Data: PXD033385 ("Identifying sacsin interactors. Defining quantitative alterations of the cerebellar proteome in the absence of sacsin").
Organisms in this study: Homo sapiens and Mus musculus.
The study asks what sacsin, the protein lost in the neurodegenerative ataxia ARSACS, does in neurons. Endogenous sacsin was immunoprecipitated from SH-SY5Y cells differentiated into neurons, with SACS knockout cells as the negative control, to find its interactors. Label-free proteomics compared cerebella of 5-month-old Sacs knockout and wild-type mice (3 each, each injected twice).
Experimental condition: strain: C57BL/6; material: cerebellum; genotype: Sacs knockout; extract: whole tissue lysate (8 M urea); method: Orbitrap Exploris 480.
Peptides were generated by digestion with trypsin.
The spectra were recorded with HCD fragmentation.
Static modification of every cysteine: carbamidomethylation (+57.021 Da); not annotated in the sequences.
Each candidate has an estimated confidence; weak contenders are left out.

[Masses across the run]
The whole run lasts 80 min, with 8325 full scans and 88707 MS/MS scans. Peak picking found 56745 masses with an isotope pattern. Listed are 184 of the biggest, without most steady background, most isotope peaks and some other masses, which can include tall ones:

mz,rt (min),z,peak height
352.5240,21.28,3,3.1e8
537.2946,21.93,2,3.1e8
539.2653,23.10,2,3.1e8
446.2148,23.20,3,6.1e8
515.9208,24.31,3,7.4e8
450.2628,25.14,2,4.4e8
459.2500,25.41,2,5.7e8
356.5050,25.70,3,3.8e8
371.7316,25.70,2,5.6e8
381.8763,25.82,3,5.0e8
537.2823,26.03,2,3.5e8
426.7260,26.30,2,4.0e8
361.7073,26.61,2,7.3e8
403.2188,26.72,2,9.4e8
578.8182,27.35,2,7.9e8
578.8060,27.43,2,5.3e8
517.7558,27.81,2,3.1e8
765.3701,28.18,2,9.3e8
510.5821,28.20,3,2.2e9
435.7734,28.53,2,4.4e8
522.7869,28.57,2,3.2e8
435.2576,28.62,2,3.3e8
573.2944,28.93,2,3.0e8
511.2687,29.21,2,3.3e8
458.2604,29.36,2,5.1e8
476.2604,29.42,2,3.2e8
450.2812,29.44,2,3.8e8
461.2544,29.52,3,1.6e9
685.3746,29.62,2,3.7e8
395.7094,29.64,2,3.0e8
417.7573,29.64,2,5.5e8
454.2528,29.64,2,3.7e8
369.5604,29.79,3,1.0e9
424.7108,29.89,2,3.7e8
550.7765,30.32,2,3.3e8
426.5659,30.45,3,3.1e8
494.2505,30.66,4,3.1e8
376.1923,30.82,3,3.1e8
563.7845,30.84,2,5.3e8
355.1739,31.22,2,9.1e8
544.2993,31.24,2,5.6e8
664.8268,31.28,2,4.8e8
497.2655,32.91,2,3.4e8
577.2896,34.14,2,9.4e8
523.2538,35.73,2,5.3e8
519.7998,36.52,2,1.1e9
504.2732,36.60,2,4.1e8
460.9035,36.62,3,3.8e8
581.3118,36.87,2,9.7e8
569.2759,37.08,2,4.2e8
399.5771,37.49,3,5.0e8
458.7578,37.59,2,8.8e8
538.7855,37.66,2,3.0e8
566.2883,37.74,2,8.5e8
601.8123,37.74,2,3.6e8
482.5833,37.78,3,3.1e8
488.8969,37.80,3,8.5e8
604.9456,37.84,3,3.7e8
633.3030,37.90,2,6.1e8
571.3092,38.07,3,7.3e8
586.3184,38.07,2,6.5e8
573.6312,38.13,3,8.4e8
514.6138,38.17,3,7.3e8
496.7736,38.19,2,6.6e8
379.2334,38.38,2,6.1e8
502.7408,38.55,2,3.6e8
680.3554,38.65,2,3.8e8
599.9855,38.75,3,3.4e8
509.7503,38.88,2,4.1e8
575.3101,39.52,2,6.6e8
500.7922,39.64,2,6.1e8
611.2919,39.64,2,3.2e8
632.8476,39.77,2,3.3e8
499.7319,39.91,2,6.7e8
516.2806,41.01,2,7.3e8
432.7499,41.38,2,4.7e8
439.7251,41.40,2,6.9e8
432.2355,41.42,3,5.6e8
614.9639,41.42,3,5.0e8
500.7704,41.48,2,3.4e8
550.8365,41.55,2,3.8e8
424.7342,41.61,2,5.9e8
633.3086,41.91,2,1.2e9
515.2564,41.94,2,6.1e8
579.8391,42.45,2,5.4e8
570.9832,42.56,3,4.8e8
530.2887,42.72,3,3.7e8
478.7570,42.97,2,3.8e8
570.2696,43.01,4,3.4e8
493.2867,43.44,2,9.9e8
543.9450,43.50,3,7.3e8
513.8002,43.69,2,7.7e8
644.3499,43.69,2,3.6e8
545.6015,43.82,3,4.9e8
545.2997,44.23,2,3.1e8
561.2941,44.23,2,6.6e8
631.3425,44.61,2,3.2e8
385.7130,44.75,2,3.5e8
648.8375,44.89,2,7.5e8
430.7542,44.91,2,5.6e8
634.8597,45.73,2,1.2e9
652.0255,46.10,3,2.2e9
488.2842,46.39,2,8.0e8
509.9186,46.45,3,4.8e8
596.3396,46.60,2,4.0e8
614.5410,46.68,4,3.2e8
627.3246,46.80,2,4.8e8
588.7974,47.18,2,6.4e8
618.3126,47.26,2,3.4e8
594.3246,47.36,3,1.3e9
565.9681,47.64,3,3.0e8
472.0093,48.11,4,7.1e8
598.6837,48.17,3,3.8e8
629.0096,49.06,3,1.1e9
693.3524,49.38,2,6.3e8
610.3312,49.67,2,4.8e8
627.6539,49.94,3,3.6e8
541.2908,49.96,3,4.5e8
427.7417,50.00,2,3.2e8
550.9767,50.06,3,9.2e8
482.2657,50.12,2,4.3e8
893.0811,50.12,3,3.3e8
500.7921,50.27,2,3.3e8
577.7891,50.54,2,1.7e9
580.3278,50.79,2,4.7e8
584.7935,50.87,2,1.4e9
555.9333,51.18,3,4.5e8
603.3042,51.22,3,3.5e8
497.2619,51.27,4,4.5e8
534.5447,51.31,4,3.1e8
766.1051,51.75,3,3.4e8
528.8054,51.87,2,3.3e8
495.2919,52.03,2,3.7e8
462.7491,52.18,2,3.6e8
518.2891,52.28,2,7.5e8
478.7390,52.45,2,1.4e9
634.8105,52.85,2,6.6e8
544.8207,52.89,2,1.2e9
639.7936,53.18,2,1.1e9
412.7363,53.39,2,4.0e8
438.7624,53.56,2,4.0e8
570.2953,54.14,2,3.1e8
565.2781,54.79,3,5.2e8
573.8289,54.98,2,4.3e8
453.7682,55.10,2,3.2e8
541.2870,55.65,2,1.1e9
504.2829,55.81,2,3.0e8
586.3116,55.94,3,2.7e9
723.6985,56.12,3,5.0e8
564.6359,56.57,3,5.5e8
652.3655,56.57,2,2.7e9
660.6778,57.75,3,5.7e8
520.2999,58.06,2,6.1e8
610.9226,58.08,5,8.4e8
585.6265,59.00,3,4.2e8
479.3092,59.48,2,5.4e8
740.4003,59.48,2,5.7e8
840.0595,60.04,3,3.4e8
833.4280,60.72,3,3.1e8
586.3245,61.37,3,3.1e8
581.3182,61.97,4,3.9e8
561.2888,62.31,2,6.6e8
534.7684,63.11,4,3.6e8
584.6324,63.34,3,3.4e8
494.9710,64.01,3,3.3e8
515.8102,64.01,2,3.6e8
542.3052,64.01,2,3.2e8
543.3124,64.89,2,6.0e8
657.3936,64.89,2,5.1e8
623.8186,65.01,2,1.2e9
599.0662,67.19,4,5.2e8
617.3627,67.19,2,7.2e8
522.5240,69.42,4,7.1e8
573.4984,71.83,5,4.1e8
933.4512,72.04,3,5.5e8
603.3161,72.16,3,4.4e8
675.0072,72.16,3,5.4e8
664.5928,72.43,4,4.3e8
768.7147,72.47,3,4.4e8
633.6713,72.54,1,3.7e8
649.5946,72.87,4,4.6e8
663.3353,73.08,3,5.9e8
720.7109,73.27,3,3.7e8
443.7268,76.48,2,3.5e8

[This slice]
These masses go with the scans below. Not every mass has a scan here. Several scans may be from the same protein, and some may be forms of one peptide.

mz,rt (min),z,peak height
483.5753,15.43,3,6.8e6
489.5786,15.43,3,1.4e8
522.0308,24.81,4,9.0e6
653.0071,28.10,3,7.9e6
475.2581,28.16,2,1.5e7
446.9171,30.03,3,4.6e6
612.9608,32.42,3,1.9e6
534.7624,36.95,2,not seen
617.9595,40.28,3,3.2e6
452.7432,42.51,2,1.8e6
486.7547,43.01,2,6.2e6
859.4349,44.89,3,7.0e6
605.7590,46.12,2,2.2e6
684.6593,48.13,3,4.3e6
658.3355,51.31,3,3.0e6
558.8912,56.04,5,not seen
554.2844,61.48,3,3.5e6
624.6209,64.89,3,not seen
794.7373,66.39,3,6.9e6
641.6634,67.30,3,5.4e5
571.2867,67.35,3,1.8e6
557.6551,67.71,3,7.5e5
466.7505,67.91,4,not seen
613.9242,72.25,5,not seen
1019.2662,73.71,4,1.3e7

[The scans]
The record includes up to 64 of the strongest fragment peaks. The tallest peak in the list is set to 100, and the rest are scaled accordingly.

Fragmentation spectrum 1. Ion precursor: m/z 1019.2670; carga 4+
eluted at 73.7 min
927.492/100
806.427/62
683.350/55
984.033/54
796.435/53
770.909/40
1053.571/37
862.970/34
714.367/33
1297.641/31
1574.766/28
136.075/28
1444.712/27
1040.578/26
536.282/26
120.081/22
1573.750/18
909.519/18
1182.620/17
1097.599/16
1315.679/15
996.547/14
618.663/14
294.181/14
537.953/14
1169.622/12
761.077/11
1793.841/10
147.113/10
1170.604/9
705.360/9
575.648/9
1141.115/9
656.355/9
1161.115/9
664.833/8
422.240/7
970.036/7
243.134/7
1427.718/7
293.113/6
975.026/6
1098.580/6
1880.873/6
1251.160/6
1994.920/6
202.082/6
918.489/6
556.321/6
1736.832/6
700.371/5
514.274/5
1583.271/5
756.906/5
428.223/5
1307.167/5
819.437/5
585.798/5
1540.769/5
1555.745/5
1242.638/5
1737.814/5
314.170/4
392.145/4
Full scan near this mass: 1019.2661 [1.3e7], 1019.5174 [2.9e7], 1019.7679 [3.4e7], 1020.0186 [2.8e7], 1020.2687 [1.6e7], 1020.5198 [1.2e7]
Sequence: DVGRKPPTFGDASVIALELLNSGYEFDEGSIIFNQFK 99%
Protein: ATP synthase F(1) complex subunit gamma, mitochondrial (Atp5f1c, Q91VR2)
What each peak is: immonium F 120.081 | immonium Y 136.075 | y(1) 147.113 | int(NS) 202.082 | int(LE) 243.134 | int(YE) 293.113 | y(2) 294.181 | int(ALE) 314.170 | int(EFD) 392.145 | y(3) 422.240 | b(4) 428.223 | b(15)^3 514.274 | y(4) 536.282 | b(16)^3 537.953 | b(5) 556.321 | b(17)^3 575.648 | b(11)^2 585.798 | b(18)^3 618.663 | b(19)^3 656.355 | b(13)^2 664.833 | y(5) 683.350 | b(14)-18^2 705.360 | b(14)^2 714.367 | b(22)^3 761.077 | b(15)^2 770.909 | y(6) 796.435 | b(16)^2 806.427 | b(17)^2 862.970 | y(7) 909.519 | b(18)-18^2 918.489 | b(18)^2 927.492 | b(19)-18^2 975.026 | b(19)^2 984.033 | y(8) 996.547 | b(20)^2 1040.578 | y(9) 1053.571 | b(21)^2 1097.599 | b(22)^2 1141.115 | b(23)-17^2 1161.115 | b(23)^2 1169.622 | y(10) 1182.620 | b(24)-17^2 1242.638 | b(24)^2 1251.160 | y(11) 1297.641 | b(25)-17^2 1307.167 | b(25)^2 1315.679 | b(14) 1427.718 | y(12) 1444.712 | y(13)-18 1555.745 | y(13) 1573.750 | b(30)-17^2 1574.766 | b(30)^2 1583.271 | y(15) 1793.841 | y(16) 1880.873 | y(17) 1994.920

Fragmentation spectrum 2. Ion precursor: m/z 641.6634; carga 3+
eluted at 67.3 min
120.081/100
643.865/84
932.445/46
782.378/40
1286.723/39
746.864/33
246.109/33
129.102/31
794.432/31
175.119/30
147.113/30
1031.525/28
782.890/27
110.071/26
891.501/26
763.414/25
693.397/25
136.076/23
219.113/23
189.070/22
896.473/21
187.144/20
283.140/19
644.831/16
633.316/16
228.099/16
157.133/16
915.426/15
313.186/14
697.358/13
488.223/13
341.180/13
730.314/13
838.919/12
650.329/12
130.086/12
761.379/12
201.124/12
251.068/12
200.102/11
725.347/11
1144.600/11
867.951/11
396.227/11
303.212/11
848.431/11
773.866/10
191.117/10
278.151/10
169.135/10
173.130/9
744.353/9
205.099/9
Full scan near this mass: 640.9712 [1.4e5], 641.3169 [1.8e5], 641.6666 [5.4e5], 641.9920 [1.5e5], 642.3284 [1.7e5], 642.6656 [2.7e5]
Sequence: MGFSDVPNAIKIEFAQR 99%
Protein: Protein unc-13 homolog C (Unc13c, Q8K0T7)
What each peak is: immonium F 120.081 | y(1) 175.119 | b(2) 189.070 | int(PNA) 283.140 | int(PNAI) 396.227 | y(11)^2 643.865 | y(5) 650.329 | y(12)^2 693.397 | y(6) 763.414 | y(14)^2 794.432 | y(15)^2 867.951 | y(7) 891.501 | y(16)^2 896.473 | y(11) 1286.723

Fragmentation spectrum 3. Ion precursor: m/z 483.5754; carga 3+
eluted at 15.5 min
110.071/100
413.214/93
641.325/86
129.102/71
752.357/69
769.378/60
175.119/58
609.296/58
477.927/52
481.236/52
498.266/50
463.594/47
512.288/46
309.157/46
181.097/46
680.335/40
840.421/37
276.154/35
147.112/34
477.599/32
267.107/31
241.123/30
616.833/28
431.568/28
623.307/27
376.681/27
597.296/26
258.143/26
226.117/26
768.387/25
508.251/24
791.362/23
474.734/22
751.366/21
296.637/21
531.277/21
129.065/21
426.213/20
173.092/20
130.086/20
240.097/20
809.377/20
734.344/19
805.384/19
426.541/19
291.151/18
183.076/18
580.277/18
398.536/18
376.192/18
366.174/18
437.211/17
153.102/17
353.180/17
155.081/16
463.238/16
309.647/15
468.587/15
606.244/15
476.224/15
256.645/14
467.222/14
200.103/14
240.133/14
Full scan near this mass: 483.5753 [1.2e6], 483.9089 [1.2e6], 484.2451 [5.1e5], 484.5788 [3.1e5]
Sequence: TAT[Dehydrated]PQQAQEVHEK 70%; or T[Dehydrated]ATPQQAQEVHEK 20%
Protein: Triosephosphate isomerase (Tpi1, P17751)
What each peak is under the best match: immonium H 110.071 | y(1)-18 129.102 | y(1)-17 130.086 | y(1) 147.112 | int(T[Dehydrated]P-28) 153.102 | b(2)-18 155.081 | b(2) 173.092 | int(T[Dehydrated]P) 181.097 | int(QA) 200.103 | int(PQ) 226.117 | y(4)^2 256.645 | y(2)-18 258.143 | int(HE) 267.107 | y(2) 276.154 | int(T[Dehydrated]PQ) 309.157 | b(4) 353.180 | int(EVH) 366.174 | y(6)-18^2 376.192 | y(6)-17^2 376.681 | y(10)^3 398.536 | y(3) 413.214 | y(11)^3 426.213 | int(T[Dehydrated]PQQ) 437.211 | y(8)-17^2 476.224 | b(5) 481.236 | y(4) 512.288 | y(10)^2 597.296 | b(6) 609.296 | y(5)-18 623.307 | y(5) 641.325 | b(7) 680.335 | y(6)-18 751.366 | y(6)-17 752.357 | y(6) 769.378 | b(8)-17 791.362 | y(7) 840.421

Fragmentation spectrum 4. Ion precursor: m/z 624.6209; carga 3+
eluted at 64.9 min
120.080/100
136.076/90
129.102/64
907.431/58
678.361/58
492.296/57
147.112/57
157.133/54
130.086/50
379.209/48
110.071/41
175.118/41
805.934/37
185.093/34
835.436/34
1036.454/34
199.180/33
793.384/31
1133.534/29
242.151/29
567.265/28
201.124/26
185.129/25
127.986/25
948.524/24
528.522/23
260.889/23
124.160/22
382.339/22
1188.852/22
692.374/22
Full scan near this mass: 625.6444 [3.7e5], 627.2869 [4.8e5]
Sequence: ALYDFEPENDGELGFR 99%
Protein: Endophilin-A2 (Sh3gl1, Q62419)
What each peak is: immonium F 120.080 | immonium Y 136.076 | a(2) 157.133 | y(1) 175.118 | b(2) 185.129 | y(3) 379.209 | y(4) 492.296 | y(10)^2 567.265 | y(6) 678.361 | y(7) 793.384 | y(8) 907.431 | y(9) 1036.454 | y(10) 1133.534

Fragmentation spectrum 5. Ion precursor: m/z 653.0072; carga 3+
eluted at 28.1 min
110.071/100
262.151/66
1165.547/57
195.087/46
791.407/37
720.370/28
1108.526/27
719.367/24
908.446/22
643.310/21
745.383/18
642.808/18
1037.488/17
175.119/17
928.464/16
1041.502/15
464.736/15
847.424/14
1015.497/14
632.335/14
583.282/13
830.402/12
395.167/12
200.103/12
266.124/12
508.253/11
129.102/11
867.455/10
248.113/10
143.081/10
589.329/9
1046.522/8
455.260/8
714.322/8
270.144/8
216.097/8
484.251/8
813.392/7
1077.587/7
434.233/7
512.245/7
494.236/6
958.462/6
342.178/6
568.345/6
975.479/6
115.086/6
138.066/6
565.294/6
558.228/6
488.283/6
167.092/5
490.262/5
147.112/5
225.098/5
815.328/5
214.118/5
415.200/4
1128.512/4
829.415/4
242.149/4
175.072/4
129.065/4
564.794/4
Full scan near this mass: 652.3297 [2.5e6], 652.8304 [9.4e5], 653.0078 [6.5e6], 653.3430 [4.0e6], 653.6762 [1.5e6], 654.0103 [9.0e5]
Sequence: AAAQLLQSQAQQSGAQQTK 90%
Protein: Septin-11 (Septin11, Q8C1B7)
What each peak is: a(2) 115.086 | y(1)-18 129.102 | b(2) 143.081 | y(1) 147.112 | b(3) 214.118 | b(4) 342.178 | b(5) 455.260 | b(6) 568.345 | y(6) 632.335 | y(7) 719.367 | y(8)-18 829.415 | y(8)-17 830.402 | y(8) 847.424 | y(9)-17 958.462 | y(9) 975.479 | y(10) 1046.522
Another precursor seems to contribute: SSLSHAMVIDSR/2 at m/z 651.83, with b(2) 175.072 | y(1) 175.119 | y(2) 262.151 | y(4) 490.262 | b(5) 512.245 | b(6) 583.282 | y(5) 589.329 | b(7) 714.322 | y(6) 720.370 | y(7) 791.407 | b(8) 813.392 | y(8) 928.464 | y(9) 1015.497 | b(10) 1041.502

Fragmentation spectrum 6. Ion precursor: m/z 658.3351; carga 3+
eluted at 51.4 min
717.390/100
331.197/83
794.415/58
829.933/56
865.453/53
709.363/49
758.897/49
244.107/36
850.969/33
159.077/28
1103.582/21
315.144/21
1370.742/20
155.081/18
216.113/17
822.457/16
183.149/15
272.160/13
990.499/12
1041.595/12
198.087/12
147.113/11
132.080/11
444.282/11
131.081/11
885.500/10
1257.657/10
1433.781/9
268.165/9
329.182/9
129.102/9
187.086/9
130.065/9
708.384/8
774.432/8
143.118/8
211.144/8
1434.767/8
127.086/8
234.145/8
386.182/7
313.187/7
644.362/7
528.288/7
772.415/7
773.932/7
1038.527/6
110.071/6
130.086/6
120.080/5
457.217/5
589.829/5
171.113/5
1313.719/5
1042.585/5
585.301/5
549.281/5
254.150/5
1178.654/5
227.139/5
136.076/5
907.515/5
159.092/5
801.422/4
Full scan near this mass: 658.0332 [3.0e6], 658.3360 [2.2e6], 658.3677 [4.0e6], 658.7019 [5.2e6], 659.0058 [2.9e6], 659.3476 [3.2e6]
Sequence: GWAAAVTFNPQAREELGR 90%
Protein: Phosphoribosylformylglycinamidine synthase (Pfas, Q5SUR0)
What each peak is: immonium F 120.080 | immonium W 159.092 | a(2) 216.113 | b(2) 244.107 | int(AAAV) 313.187 | b(3) 315.144 | b(4) 386.182 | b(5) 457.217 | y(9)^2 528.288 | y(10)^2 585.301 | y(12)^2 709.363 | y(13)^2 758.897 | y(14)^2 794.415 | y(15)^2 829.933 | y(16)^2 865.453 | y(9)-17 1038.527
Another precursor seems to contribute: TGLGPLPGTHGVLQAEIPSK/3 at m/z 658.03, with y(1) 147.113 | b(2) 159.077 | y(2) 234.145 | b(3) 272.160 | b(4) 329.182 | y(3) 331.197 | y(4) 444.282 | y(6) 644.362 | y(7) 772.415 | y(8) 885.500 | y(10) 1041.595 | y(11) 1178.654 | y(14) 1433.781

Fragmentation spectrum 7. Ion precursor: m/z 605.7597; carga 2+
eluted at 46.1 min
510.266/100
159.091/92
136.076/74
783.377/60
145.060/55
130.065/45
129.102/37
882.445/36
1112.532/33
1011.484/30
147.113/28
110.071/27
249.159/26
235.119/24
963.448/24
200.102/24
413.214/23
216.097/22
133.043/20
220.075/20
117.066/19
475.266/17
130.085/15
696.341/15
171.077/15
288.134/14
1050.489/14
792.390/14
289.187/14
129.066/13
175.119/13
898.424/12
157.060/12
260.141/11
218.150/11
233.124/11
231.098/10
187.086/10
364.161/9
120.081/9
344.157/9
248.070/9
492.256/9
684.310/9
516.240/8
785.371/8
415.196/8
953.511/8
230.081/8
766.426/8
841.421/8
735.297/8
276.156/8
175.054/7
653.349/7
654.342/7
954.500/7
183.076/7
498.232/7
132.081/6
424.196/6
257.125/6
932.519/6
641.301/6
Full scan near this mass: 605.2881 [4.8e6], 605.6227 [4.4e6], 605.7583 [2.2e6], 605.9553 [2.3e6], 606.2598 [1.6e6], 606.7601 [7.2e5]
Sequence: CSGNWMWAAK 99%
Protein: Phosphoribosylformylglycinamidine synthase (Pfas, Q5SUR0)
What each peak is: y(1)-18 129.102 | y(1)-17 130.085 | a(1) 133.043 | y(1) 147.113 | immonium W 159.091 | y(2) 218.150 | a(2) 220.075 | b(2) 248.070 | y(3) 289.187 | y(4) 475.266 | y(6) 792.390 | y(8) 963.448 | y(9) 1050.489

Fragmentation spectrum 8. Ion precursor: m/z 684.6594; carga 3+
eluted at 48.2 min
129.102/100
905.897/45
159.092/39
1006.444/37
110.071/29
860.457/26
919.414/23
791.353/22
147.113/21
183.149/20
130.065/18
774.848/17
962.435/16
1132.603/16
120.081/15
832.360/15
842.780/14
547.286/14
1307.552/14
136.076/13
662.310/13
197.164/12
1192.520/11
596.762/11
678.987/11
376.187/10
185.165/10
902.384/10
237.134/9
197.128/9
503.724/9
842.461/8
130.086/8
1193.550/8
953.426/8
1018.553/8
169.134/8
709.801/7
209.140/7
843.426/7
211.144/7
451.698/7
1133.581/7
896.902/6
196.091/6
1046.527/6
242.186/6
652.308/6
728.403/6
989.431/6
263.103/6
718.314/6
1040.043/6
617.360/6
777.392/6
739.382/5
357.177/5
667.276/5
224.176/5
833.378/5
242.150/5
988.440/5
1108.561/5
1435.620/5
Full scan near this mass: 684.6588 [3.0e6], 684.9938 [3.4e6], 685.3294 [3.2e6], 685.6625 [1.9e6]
Sequence: KIFDLQDWSQEDERDK 99%
Protein: Succinate--CoA ligase [ADP-forming] subunit beta, mitochondrial (Sucla2, Q9Z2I9)
What each peak is: immonium F 120.081 | y(1)-18 129.102 | y(1)-17 130.086 | y(1) 147.113 | immonium W 159.092 | b(2)-18 224.176 | int(LQ) 242.150 | b(2) 242.186 | int(FD) 263.103 | int(DLQ) 357.177 | int(IFD) 376.187 | y(7)-17^2 451.698 | y(8)^2 503.724 | y(4) 547.286 | y(9)^2 596.762 | b(5) 617.360 | y(5) 662.310 | precursor-17^3 678.987 | y(11)-17^2 709.801 | y(11)^2 718.314 | b(6)-17 728.403 | y(12)^2 774.848 | y(6) 791.353 | y(13)^2 832.360 | b(7)-17 843.426 | b(7) 860.457 | y(14)-18^2 896.902 | y(7)-17 902.384 | y(14)^2 905.897 | y(7) 919.414 | b(15)^2 953.426 | y(15)^2 962.435 | y(8)-18 988.440 | y(8)-17 989.431 | y(8) 1006.444 | b(8) 1046.527 | b(9) 1133.581 | y(9) 1192.520 | y(10) 1307.552 | y(11) 1435.620

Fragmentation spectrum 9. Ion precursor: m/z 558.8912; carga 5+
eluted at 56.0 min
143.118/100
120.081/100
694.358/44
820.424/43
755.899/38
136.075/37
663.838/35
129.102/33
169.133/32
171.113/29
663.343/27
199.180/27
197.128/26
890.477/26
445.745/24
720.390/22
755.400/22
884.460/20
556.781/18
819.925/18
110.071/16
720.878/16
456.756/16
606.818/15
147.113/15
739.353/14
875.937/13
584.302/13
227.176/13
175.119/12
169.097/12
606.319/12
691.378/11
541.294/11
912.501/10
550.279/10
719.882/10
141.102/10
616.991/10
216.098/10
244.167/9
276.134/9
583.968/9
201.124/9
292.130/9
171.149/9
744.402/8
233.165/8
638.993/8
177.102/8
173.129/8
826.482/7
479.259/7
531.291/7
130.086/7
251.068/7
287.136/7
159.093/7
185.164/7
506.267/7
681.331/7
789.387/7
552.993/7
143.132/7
Sequence: LVHELVSGDREQDPGFVPAFLATHR 60%
Protein: Ral guanine nucleotide dissociation stimulator-like 3 (Rgl3, Q3UYI5), if the peptide is right
What each peak is: immonium H 110.071 | immonium F 120.081 | y(1) 175.119 | a(2) 185.164 | y(8)^2 456.756 | b(4) 479.259 | y(6) 744.402 | y(8) 912.501

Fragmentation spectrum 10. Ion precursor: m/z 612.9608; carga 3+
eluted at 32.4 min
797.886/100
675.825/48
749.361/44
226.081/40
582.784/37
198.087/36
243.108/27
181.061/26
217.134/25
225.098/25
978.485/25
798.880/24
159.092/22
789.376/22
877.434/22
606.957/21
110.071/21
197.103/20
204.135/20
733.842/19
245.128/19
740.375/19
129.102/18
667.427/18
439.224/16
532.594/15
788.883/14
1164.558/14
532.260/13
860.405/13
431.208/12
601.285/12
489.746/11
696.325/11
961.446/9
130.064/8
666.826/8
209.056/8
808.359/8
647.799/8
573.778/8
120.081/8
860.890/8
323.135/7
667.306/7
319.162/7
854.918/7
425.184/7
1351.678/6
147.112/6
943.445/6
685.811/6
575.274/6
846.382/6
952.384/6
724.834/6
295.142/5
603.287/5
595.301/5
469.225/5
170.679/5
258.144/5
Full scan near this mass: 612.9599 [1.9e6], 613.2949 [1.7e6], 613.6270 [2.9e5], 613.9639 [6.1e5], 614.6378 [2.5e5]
Sequence: QNPFWWTHQRHDGK 99%
Protein: Pre-mRNA-processing-splicing factor 8 (Prpf8, Q99PV0)
What each peak is: immonium H 110.071 | immonium F 120.081 | y(1)-18 129.102 | y(1) 147.112 | immonium W 159.092 | y(2) 204.135 | int(PF-28) 217.134 | b(2)-18 225.098 | b(2)-17 226.081 | b(2) 243.108 | int(PF) 245.128 | y(3) 319.162 | b(3)-17 323.135 | int(PFW) 431.208 | y(7)^2 439.224 | b(4)-18 469.225 | y(8)^2 489.746 | y(12)^3 532.260 | y(12)^3 M+1 532.594 | y(9)-18^2 573.778 | y(9)^2 582.784 | y(5)-17 595.301 | precursor-18^3 606.957 | y(10)-18^2 666.826 | y(10)-17^2 667.306 | y(10)^2 675.825 | y(6) 740.375 | y(11)^2 749.361 | y(12)-18^2 788.883 | y(12)-17^2 789.376 | y(12)^2 797.886 | b(12)-18^2 808.359 | y(13)-17^2 846.382 | y(13)^2 854.918 | y(7)-17 860.405 | y(7) 877.434 | y(8)-17 961.446 | y(8) 978.485 | y(9) 1164.558

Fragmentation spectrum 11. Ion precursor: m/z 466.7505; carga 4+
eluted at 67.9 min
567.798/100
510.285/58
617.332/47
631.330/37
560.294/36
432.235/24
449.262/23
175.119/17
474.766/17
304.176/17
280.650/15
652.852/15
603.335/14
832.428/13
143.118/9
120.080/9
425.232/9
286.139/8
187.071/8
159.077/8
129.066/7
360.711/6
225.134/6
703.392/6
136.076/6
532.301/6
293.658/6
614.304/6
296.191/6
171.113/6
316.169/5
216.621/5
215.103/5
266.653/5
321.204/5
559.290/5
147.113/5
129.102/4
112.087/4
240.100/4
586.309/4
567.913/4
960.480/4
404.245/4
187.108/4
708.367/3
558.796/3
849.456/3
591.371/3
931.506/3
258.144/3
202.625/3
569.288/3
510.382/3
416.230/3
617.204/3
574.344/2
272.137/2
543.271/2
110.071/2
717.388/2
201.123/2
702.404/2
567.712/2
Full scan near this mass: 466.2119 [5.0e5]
Sequence: RFQQAVDAVEEFLRR 99%
Protein: Cytokine-like nuclear factor N-PAC (Glyr1, Q922P9)
What each peak is: immonium R-17 112.087 | immonium F 120.080 | int(AV-28) 143.118 | int(DA-28) 159.077 | int(AV) 171.113 | y(1) 175.119 | int(DA) 187.071 | int(VD-28) 187.108 | int(VD) 215.103 | b(3)^2 216.621 | b(4)-17^2 272.137 | b(4)^2 280.650 | int(AVD) 286.139 | y(4)^2 296.191 | b(2) 304.176 | b(5)^2 316.169 | y(5)^2 360.711 | a(3) 404.245 | y(6)-18^2 416.230 | y(6)^2 425.232 | b(3) 432.235 | y(7)^2 474.766 | y(8)^2 510.285 | a(4) 532.301 | b(4)-17 543.271 | y(9)-18^2 558.796 | y(9)-17^2 559.290 | b(4) 560.294 | y(9)^2 567.798 | y(4)-17 574.344 | y(4) 591.371 | a(5) 603.335 | b(5)-17 614.304 | y(10)^2 617.332 | b(5) 631.330 | y(11)^2 652.852 | y(5)-18 702.404 | y(5)-17 703.392 | y(12)-17^2 708.367 | y(6)-17 832.428 | y(6) 849.456 | y(7)-17 931.506

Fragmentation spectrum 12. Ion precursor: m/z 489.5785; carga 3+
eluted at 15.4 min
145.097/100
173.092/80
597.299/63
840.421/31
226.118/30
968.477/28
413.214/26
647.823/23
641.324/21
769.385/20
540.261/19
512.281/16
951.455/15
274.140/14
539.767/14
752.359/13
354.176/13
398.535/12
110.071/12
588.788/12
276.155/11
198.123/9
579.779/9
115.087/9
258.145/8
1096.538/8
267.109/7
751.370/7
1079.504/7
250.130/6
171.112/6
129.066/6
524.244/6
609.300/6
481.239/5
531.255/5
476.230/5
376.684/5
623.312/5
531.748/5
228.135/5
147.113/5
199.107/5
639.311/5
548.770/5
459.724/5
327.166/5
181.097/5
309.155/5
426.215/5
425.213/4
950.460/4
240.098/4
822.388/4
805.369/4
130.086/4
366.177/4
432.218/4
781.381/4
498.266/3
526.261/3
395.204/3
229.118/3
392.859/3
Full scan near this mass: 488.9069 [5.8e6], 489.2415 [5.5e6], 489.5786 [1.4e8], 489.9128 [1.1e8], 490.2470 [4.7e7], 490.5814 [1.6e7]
Sequence: TATPQQAQEVHEK 99%
Protein: Triosephosphate isomerase (Tpi1, P17751)
What each peak is: immonium H 110.071 | y(1)-17 130.086 | a(2) 145.097 | y(1) 147.113 | int(TP-28) 171.112 | b(2) 173.092 | int(TP-18) 181.097 | int(PQ-28) 198.123 | int(TP) 199.107 | int(PQ) 226.118 | int(EV) 229.118 | y(2)-18 258.145 | int(HE) 267.109 | b(3) 274.140 | y(2) 276.155 | int(TPQ-18) 309.155 | int(TPQ) 327.166 | int(PQQ) 354.176 | int(EVH) 366.177 | y(6)-17^2 376.684 | y(3)-18 395.204 | y(10)^3 398.535 | y(3) 413.214 | int(PQQA) 425.213 | y(11)^3 432.218 | y(8)-17^2 476.230 | b(5)-18 481.239 | y(4) 512.281 | y(9)-18^2 539.767 | y(9)-17^2 540.261 | y(9)^2 548.770 | y(10)-17^2 588.788 | y(10)^2 597.299 | b(6)-18 609.300 | y(5)-18 623.312 | y(11)-17^2 639.311 | y(5) 641.324 | y(11)^2 647.823 | y(6)-18 751.370 | y(6)-17 752.359 | y(6) 769.385 | y(7) 840.421 | y(8)-18 950.460 | y(8)-17 951.455 | y(8) 968.477 | y(9)-17 1079.504 | y(9) 1096.538

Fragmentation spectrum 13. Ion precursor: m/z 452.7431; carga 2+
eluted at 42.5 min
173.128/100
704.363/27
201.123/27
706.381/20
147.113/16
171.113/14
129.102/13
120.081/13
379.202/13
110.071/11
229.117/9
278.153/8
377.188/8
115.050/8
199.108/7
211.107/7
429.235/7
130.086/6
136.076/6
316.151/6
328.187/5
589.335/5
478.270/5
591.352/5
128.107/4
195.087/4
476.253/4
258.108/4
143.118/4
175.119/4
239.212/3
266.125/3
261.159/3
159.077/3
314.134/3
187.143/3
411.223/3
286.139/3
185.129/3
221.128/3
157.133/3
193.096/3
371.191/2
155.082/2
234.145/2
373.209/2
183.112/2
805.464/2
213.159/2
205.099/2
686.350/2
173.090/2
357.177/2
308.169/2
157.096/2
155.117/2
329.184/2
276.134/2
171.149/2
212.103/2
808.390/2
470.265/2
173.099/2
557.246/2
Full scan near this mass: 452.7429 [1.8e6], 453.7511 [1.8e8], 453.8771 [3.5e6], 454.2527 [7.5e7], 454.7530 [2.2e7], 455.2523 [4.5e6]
Sequence: SLDLVT[Dehydrated]M[Oxidation]K 90%
Protein: Septin-11 (Septin11, Q8C1B7) (or a close relative)
What each peak is: y(1)-18 129.102 | y(1)-17 130.086 | y(1) 147.113 | a(2) 173.128 | b(2)-18 183.112 | b(2) 201.123 | int(LV) 213.159 | int(LD) 229.117 | b(3) 316.151 | int(DLV) 328.187 | y(3) 377.188 | b(4)-18 411.223 | b(4) 429.235 | y(4) 476.253 | y(5) 589.335 | y(6)-18 686.350 | y(6) 704.363

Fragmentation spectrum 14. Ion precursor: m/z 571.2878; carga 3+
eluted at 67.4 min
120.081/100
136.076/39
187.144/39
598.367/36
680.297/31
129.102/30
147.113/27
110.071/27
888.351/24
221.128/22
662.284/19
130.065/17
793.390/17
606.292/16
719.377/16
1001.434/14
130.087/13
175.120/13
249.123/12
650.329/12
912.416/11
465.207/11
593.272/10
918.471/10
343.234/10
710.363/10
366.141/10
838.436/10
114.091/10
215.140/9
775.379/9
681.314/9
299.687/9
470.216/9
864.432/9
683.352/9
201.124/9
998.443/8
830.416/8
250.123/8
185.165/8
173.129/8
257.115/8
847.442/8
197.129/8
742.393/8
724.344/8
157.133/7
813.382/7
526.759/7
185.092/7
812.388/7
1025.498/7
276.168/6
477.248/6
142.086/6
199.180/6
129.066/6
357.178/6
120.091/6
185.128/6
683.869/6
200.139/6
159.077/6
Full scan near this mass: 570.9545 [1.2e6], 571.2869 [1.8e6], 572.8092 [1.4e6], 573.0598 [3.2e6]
Sequence: unidentified

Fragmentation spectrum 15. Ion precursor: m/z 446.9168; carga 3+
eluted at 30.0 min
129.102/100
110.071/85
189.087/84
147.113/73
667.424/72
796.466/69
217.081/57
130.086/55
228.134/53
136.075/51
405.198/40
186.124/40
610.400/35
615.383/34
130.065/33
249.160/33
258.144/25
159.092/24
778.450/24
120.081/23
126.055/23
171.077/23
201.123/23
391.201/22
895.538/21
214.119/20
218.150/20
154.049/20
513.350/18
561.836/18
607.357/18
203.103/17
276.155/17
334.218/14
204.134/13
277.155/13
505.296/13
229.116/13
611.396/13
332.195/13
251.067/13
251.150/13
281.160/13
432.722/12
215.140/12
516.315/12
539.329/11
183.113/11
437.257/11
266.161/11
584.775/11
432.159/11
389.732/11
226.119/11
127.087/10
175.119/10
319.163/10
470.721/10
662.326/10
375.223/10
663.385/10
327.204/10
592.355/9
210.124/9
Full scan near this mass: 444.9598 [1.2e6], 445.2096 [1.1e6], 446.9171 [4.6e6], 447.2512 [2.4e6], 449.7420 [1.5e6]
Sequence: SEINVEGPPRIK 99%
Protein: Basigin (Bsg, P18572)
What each peak is: y(1)-18 129.102 | y(1)-17 130.086 | y(1) 147.113 | a(2) 189.087 | b(2) 217.081 | int(INV) 327.204 | y(6)^2 334.218 | y(7)-18^2 389.732 | y(9)^2 505.296 | y(4) 513.350 | y(10)^2 561.836 | y(5) 610.400 | y(6) 667.424 | y(7)-18 778.450 | y(7) 796.466 | y(8) 895.538

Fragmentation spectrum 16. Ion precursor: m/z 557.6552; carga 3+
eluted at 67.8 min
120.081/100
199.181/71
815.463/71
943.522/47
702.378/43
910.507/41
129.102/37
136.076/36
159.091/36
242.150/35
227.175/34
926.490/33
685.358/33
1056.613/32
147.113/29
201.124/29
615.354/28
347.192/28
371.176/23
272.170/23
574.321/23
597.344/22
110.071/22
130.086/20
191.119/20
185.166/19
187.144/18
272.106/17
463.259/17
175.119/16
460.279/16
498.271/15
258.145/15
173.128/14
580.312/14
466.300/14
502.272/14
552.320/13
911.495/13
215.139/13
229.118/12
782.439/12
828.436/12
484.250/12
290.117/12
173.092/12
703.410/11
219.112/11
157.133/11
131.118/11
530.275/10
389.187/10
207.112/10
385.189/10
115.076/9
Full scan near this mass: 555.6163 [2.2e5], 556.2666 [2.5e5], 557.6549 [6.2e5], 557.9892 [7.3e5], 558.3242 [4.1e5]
Sequence: IIGMTVIQLQNIAEK 99%
Protein: Protein unc-13 homolog C (Unc13c, Q8K0T7)
What each peak is: y(1)-18 129.102 | y(1)-17 130.086 | y(1) 147.113 | int(TV-28) 173.128 | a(2) 199.181 | int(TV) 201.124 | b(2) 227.175 | int(IQ) 242.150 | y(2)-18 258.145 | int(GMT-18) 272.106 | int(GMT) 290.117 | y(3) 347.192 | int(GMTV) 389.187 | y(4) 460.279 | y(8)-18^2 463.259 | int(QLQN) 484.250 | b(5)-18 498.271 | y(5) 574.321 | b(6)-18 597.344 | b(6) 615.354 | y(6)-17 685.358 | y(6) 702.378 | y(7) 815.463 | y(8)-17 926.490 | y(8) 943.522 | y(9) 1056.613

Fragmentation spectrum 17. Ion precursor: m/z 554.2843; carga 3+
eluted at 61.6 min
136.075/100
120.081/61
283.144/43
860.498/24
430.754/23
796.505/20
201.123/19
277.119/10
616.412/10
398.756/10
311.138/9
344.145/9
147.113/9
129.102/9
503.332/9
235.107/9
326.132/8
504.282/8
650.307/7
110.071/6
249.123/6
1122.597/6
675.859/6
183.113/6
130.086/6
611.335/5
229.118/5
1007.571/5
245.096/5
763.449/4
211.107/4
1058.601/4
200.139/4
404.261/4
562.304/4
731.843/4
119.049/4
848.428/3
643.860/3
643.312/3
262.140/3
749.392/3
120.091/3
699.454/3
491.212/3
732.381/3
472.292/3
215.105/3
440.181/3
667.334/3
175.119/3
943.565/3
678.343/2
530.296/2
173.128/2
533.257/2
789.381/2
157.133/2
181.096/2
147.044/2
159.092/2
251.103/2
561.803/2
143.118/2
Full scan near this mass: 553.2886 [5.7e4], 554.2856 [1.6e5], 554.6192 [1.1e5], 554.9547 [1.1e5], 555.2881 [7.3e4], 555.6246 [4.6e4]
Sequence: YFEVDFPM[Oxidation]IVTRK 99%
Protein: Leucine carboxyl methyltransferase 1 (Lcmt1, A2RTH5)
What each peak is: immonium F 120.081 | y(1)-18 129.102 | y(1)-17 130.086 | immonium Y 136.075 | y(1) 147.113 | int(VT-28) 173.128 | int(VT-18) 183.113 | int(VT) 201.123 | int(EV-18) 211.107 | int(VD) 215.105 | int(EV) 229.118 | int(PM[Oxidation]) 245.096 | int(FE-28) 249.123 | int(FE) 277.119 | a(2) 283.144 | b(2) 311.138 | int(EVD-18) 326.132 | int(EVD) 344.145 | y(7)-64^2 398.756 | y(3) 404.261 | y(7)^2 430.754 | b(3) 440.181 | y(8)-64^2 472.292 | int(FEVD) 491.212 | y(4) 503.332 | y(8)^2 504.282 | y(9)^2 561.803 | y(10)^2 611.335 | y(5) 616.412 | y(11)-64^2 643.860 | y(11)^2 675.859 | y(6)-64 699.454 | y(12)^2 749.392 | y(6) 763.449 | y(7)-64 796.505 | y(7) 860.498 | y(8)-64 943.565 | y(8) 1007.571 | y(9)-64 1058.601 | y(9) 1122.597

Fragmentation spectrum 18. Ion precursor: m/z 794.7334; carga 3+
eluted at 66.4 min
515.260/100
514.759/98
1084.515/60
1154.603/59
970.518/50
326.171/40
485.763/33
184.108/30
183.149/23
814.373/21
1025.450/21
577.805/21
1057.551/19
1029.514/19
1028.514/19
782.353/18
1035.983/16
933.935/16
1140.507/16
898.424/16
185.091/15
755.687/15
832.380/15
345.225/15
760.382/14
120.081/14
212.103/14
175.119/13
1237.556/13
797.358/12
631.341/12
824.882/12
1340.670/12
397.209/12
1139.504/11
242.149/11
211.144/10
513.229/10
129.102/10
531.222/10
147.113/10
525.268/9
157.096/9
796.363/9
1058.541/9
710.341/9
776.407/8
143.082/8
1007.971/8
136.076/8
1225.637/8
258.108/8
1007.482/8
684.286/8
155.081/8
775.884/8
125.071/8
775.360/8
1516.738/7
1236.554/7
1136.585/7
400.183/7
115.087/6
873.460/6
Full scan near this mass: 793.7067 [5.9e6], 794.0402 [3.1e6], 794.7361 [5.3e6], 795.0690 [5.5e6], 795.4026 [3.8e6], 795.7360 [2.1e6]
Sequence: AAEQMSTLPIDAPSPLENLEQK 99%
Protein: Microtubule-associated protein 4 (Map4, P27546)
What each peak is: a(2) 115.087 | b(2)-18 125.071 | y(1)-18 129.102 | b(2) 143.082 | y(1) 147.113 | int(PID) 326.171 | int(PIDA) 397.209 | b(4) 400.183 | y(8)^2 485.763 | b(5) 531.222 | y(10)^2 577.805 | y(5) 631.341 | y(6) 760.382 | b(8)-18 814.373 | b(8) 832.380 | y(7) 873.460 | y(8) 970.518 | y(9) 1057.551 | y(10)-18 1136.585 | y(10) 1154.603 | y(11) 1225.637 | y(12) 1340.670

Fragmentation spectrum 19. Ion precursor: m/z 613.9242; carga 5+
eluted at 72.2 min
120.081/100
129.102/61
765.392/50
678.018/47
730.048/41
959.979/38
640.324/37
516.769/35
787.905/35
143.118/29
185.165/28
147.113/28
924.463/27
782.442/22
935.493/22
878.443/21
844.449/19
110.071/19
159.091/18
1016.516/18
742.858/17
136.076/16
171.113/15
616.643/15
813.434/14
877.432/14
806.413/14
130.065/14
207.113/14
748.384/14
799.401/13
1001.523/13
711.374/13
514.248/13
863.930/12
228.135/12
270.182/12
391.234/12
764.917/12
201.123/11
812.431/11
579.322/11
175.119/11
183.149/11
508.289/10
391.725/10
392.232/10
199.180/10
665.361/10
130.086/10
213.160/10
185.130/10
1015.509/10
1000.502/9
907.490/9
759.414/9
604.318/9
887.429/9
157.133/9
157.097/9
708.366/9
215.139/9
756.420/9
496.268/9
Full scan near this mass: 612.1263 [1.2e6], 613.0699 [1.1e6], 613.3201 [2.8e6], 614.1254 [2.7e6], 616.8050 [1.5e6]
Sequence: VSHALAEGLGVIACIGEKLDEREAGITEK 90%
Protein: Triosephosphate isomerase (Tpi1, P17751)
What each peak is: immonium H 110.071 | y(1)-18 129.102 | y(1)-17 130.086 | int(GL-28) 143.118 | y(1) 147.113 | int(GV) 157.097 | int(AL-28) 157.133 | int(GL) 171.113 | int(AL) 185.130 | int(VI-28) 185.165 | int(VI) 213.160 | int(IT) 215.139 | int(GLG) 228.135 | int(LGV) 270.182 | b(5) 508.289 | y(9)^2 516.769 | b(6) 579.322 | y(16)^3 616.643 | y(17)^3 640.324 | y(18)^3 678.018 | b(7) 708.366 | y(20)^3 730.048 | b(8) 765.392 | y(14)^2 787.905 | y(15)^2 844.449 | y(16)^2 924.463 | b(10) 935.493 | y(17)^2 959.979 | y(9)-17 1015.509 | y(18)^2 1016.516
Another precursor seems to contribute: KIPNPDFFEDLEPFK/3 at m/z 612.64, with y(3) 391.234 | b(6) 665.361 | y(6) 748.384 | b(7) 812.431 | y(7) 877.432

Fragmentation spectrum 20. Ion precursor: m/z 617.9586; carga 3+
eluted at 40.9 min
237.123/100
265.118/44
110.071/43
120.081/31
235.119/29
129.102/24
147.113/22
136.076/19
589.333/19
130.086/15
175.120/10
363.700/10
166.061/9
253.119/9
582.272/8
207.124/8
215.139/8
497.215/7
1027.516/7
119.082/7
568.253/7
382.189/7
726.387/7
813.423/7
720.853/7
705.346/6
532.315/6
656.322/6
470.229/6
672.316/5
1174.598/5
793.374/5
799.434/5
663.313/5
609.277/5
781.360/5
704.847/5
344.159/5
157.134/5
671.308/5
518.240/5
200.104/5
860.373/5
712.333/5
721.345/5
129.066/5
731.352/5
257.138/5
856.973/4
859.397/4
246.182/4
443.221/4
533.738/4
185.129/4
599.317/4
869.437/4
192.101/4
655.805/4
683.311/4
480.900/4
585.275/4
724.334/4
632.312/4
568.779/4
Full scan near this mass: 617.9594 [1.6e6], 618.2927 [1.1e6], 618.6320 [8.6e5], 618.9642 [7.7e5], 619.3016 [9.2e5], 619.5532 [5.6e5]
Sequence: no reliable match

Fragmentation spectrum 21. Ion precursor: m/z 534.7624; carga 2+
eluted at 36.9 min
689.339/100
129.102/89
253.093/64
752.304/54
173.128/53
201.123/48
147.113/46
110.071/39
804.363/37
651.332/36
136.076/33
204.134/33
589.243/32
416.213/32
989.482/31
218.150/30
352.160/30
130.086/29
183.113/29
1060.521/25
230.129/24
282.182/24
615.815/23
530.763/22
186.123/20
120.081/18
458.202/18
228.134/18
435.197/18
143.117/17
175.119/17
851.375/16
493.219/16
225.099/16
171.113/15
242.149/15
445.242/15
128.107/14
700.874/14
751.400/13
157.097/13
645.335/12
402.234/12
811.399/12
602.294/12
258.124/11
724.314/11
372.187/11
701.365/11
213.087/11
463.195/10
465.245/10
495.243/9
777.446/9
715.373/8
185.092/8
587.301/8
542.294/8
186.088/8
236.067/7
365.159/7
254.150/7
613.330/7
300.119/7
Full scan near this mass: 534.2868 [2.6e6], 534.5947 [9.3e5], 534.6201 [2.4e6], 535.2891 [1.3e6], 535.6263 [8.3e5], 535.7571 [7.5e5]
Sequence: no peptide assigned

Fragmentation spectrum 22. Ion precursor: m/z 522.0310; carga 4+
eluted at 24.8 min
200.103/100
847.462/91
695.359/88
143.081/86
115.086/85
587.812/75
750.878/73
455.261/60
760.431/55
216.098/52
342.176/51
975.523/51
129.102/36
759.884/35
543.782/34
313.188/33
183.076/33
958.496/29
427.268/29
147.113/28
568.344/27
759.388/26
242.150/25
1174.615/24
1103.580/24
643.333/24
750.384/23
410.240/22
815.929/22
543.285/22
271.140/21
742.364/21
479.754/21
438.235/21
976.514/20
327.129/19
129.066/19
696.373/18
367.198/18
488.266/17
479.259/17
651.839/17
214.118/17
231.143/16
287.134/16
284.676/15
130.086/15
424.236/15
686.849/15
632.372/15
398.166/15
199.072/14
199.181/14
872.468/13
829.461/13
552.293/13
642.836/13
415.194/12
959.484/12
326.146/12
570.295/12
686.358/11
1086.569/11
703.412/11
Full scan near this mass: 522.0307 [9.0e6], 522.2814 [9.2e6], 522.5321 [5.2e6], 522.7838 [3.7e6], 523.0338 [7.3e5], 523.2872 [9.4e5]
Relative to scan 5, this peptide measures about 128.10 Da heavier. Recurring here: that scan's b(2), b(3), b(4), b(5), b(6) and y(1). Moved by the same mass: that scan's y(6) to 760.431 (y(7) here), y(7) to 847.462 (y(8) here), y(8) to 975.523 (y(9) here), y(9) to 1103.580 (y(10) here), y(10) to 1174.615 (y(11) here).
Sequence: AAAQLLQSQAQQSGAQQTKK 99%
Protein: Septin-11 (Septin11, Q8C1B7)
What each peak is: a(2) 115.086 | int(GA) 129.066 | y(1)-18 129.102 | y(1)-17 130.086 | b(2) 143.081 | y(1) 147.113 | int(AQ) 200.103 | b(3) 214.118 | int(QS) 216.098 | int(QL) 242.150 | int(AAQ) 271.140 | int(SQA) 287.134 | int(AQL) 313.188 | b(4) 342.176 | int(QSQA) 415.194 | y(8)^2 424.236 | a(5) 427.268 | b(5)-17 438.235 | b(5) 455.261 | y(9)-18^2 479.259 | y(9)-17^2 479.754 | y(9)^2 488.266 | y(10)-18^2 543.285 | y(10)-17^2 543.782 | y(10)^2 552.293 | b(6) 568.344 | y(11)^2 587.812 | y(5) 632.372 | y(12)-18^2 642.836 | y(12)-17^2 643.333 | y(12)^2 651.839 | y(13)-18^2 686.358 | y(13)-17^2 686.849 | y(13)^2 695.359 | y(6) 703.412 | y(14)-18^2 750.384 | y(14)-17^2 750.878 | y(14)^2 759.388 | y(14)^2 M+1 759.884 | y(7) 760.431 | y(15)^2 815.929 | y(8)-18 829.461 | y(8) 847.462 | y(16)^2 872.468 | y(9)-17 958.496 | y(9) 975.523 | y(10) 1103.580 | y(11) 1174.615

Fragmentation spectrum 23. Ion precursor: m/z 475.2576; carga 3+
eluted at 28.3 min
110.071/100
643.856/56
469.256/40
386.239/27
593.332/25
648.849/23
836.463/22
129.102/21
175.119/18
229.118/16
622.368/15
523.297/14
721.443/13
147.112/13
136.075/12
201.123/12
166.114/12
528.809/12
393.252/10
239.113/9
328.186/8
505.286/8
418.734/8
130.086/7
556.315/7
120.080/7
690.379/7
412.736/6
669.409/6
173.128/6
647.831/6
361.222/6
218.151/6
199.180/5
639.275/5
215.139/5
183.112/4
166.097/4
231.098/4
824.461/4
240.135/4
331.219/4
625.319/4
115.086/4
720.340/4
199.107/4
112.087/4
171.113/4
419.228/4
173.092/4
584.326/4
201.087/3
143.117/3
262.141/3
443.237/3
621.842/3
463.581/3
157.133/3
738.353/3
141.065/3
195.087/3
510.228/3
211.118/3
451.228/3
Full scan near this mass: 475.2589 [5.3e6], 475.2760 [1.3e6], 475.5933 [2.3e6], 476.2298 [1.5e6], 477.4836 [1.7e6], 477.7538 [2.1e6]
Sequence: HTEAAEVLLERR 99%
Protein: 3-hydroxyisobutyryl-CoA hydrolase, mitochondrial (Hibch, Q8QZS1)
What each peak is: immonium H 110.071 | immonium R-17 112.087 | y(2)^2 166.114 | int(EA-28) 173.092 | y(1) 175.119 | int(EA) 201.087 | int(EV-28) 201.123 | a(2) 211.118 | int(EV) 229.118 | int(TE) 231.098 | b(2) 239.113 | y(2) 331.219 | y(6)^2 393.252 | y(3)-17 443.237 | precursor-18^3 469.256 | b(5) 510.228 | y(9)^2 528.809 | y(4)-17 556.315 | y(10)-18^2 584.326 | y(10)^2 593.332 | b(6) 639.275 | y(11)^2 643.856 | y(5)-17 669.409

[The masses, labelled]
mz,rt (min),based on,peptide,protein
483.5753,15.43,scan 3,TAT[Dehydrated]PQQAQEVHEK (site uncertain),Tpi1
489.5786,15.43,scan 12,TATPQQAQEVHEK,Tpi1
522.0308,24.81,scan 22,AAAQLLQSQAQQSGAQQTKK,Septin11
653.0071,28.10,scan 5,AAAQLLQSQAQQSGAQQTK,Septin11
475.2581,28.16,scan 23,HTEAAEVLLERR,Hibch
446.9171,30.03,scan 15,SEINVEGPPRIK,Bsg
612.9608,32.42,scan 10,QNPFWWTHQRHDGK,Prpf8
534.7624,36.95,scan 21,unlabelled,-
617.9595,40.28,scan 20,unlabelled,-
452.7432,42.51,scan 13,SLDLVT[Dehydrated]M[Oxidation]K,Septin11 (or a close relative)
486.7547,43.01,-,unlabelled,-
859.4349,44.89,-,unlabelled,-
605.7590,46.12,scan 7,CSGNWMWAAK,Pfas
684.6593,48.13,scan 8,KIFDLQDWSQEDERDK,Sucla2
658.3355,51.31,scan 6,GWAAAVTFNPQAREELGR,Pfas
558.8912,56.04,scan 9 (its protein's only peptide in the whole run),LVHELVSGDREQDPGFVPAFLATHR (uncertain),"Rgl3, if the peptide is right (rests on one peptide)"
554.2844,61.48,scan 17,YFEVDFPM[Oxidation]IVTRK,Lcmt1
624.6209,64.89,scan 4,ALYDFEPENDGELGFR,Sh3gl1
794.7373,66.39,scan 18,AAEQMSTLPIDAPSPLENLEQK,Map4
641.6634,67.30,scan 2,MGFSDVPNAIKIEFAQR,Unc13c
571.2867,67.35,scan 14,unlabelled,-
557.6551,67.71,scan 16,IIGMTVIQLQNIAEK,Unc13c
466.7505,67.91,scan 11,RFQQAVDAVEEFLRR,Glyr1
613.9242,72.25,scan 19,VSHALAEGLGVIACIGEKLDEREAGITEK,Tpi1
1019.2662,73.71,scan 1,DVGRKPPTFGDASVIALELLNSGYEFDEGSIIFNQFK,Atp5f1c

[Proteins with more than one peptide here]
- Scans 2 and 16: 2 peptides of Protein unc-13 homolog C (Unc13c, Q8K0T7). These scans cover residues 343-359 and 2144-2158 of its 2210 residues.
- Scans 3, 12 and 19: 2 peptides of Triosephosphate isomerase (Tpi1, P17751). These scans cover residues 114-142 and 176-188 of its 249 residues.
- Scans 5, 13 and 22: 3 peptides of Septin-11 (Septin11, Q8C1B7). These scans cover residues 163-170 and 400-419 of its 431 residues. 1 of the peptides could also come from a close relative.
- Scans 6 and 7: 2 peptides of Phosphoribosylformylglycinamidine synthase (Pfas, Q5SUR0). These scans cover residues 763-772 and 1127-1144 of its 1337 residues.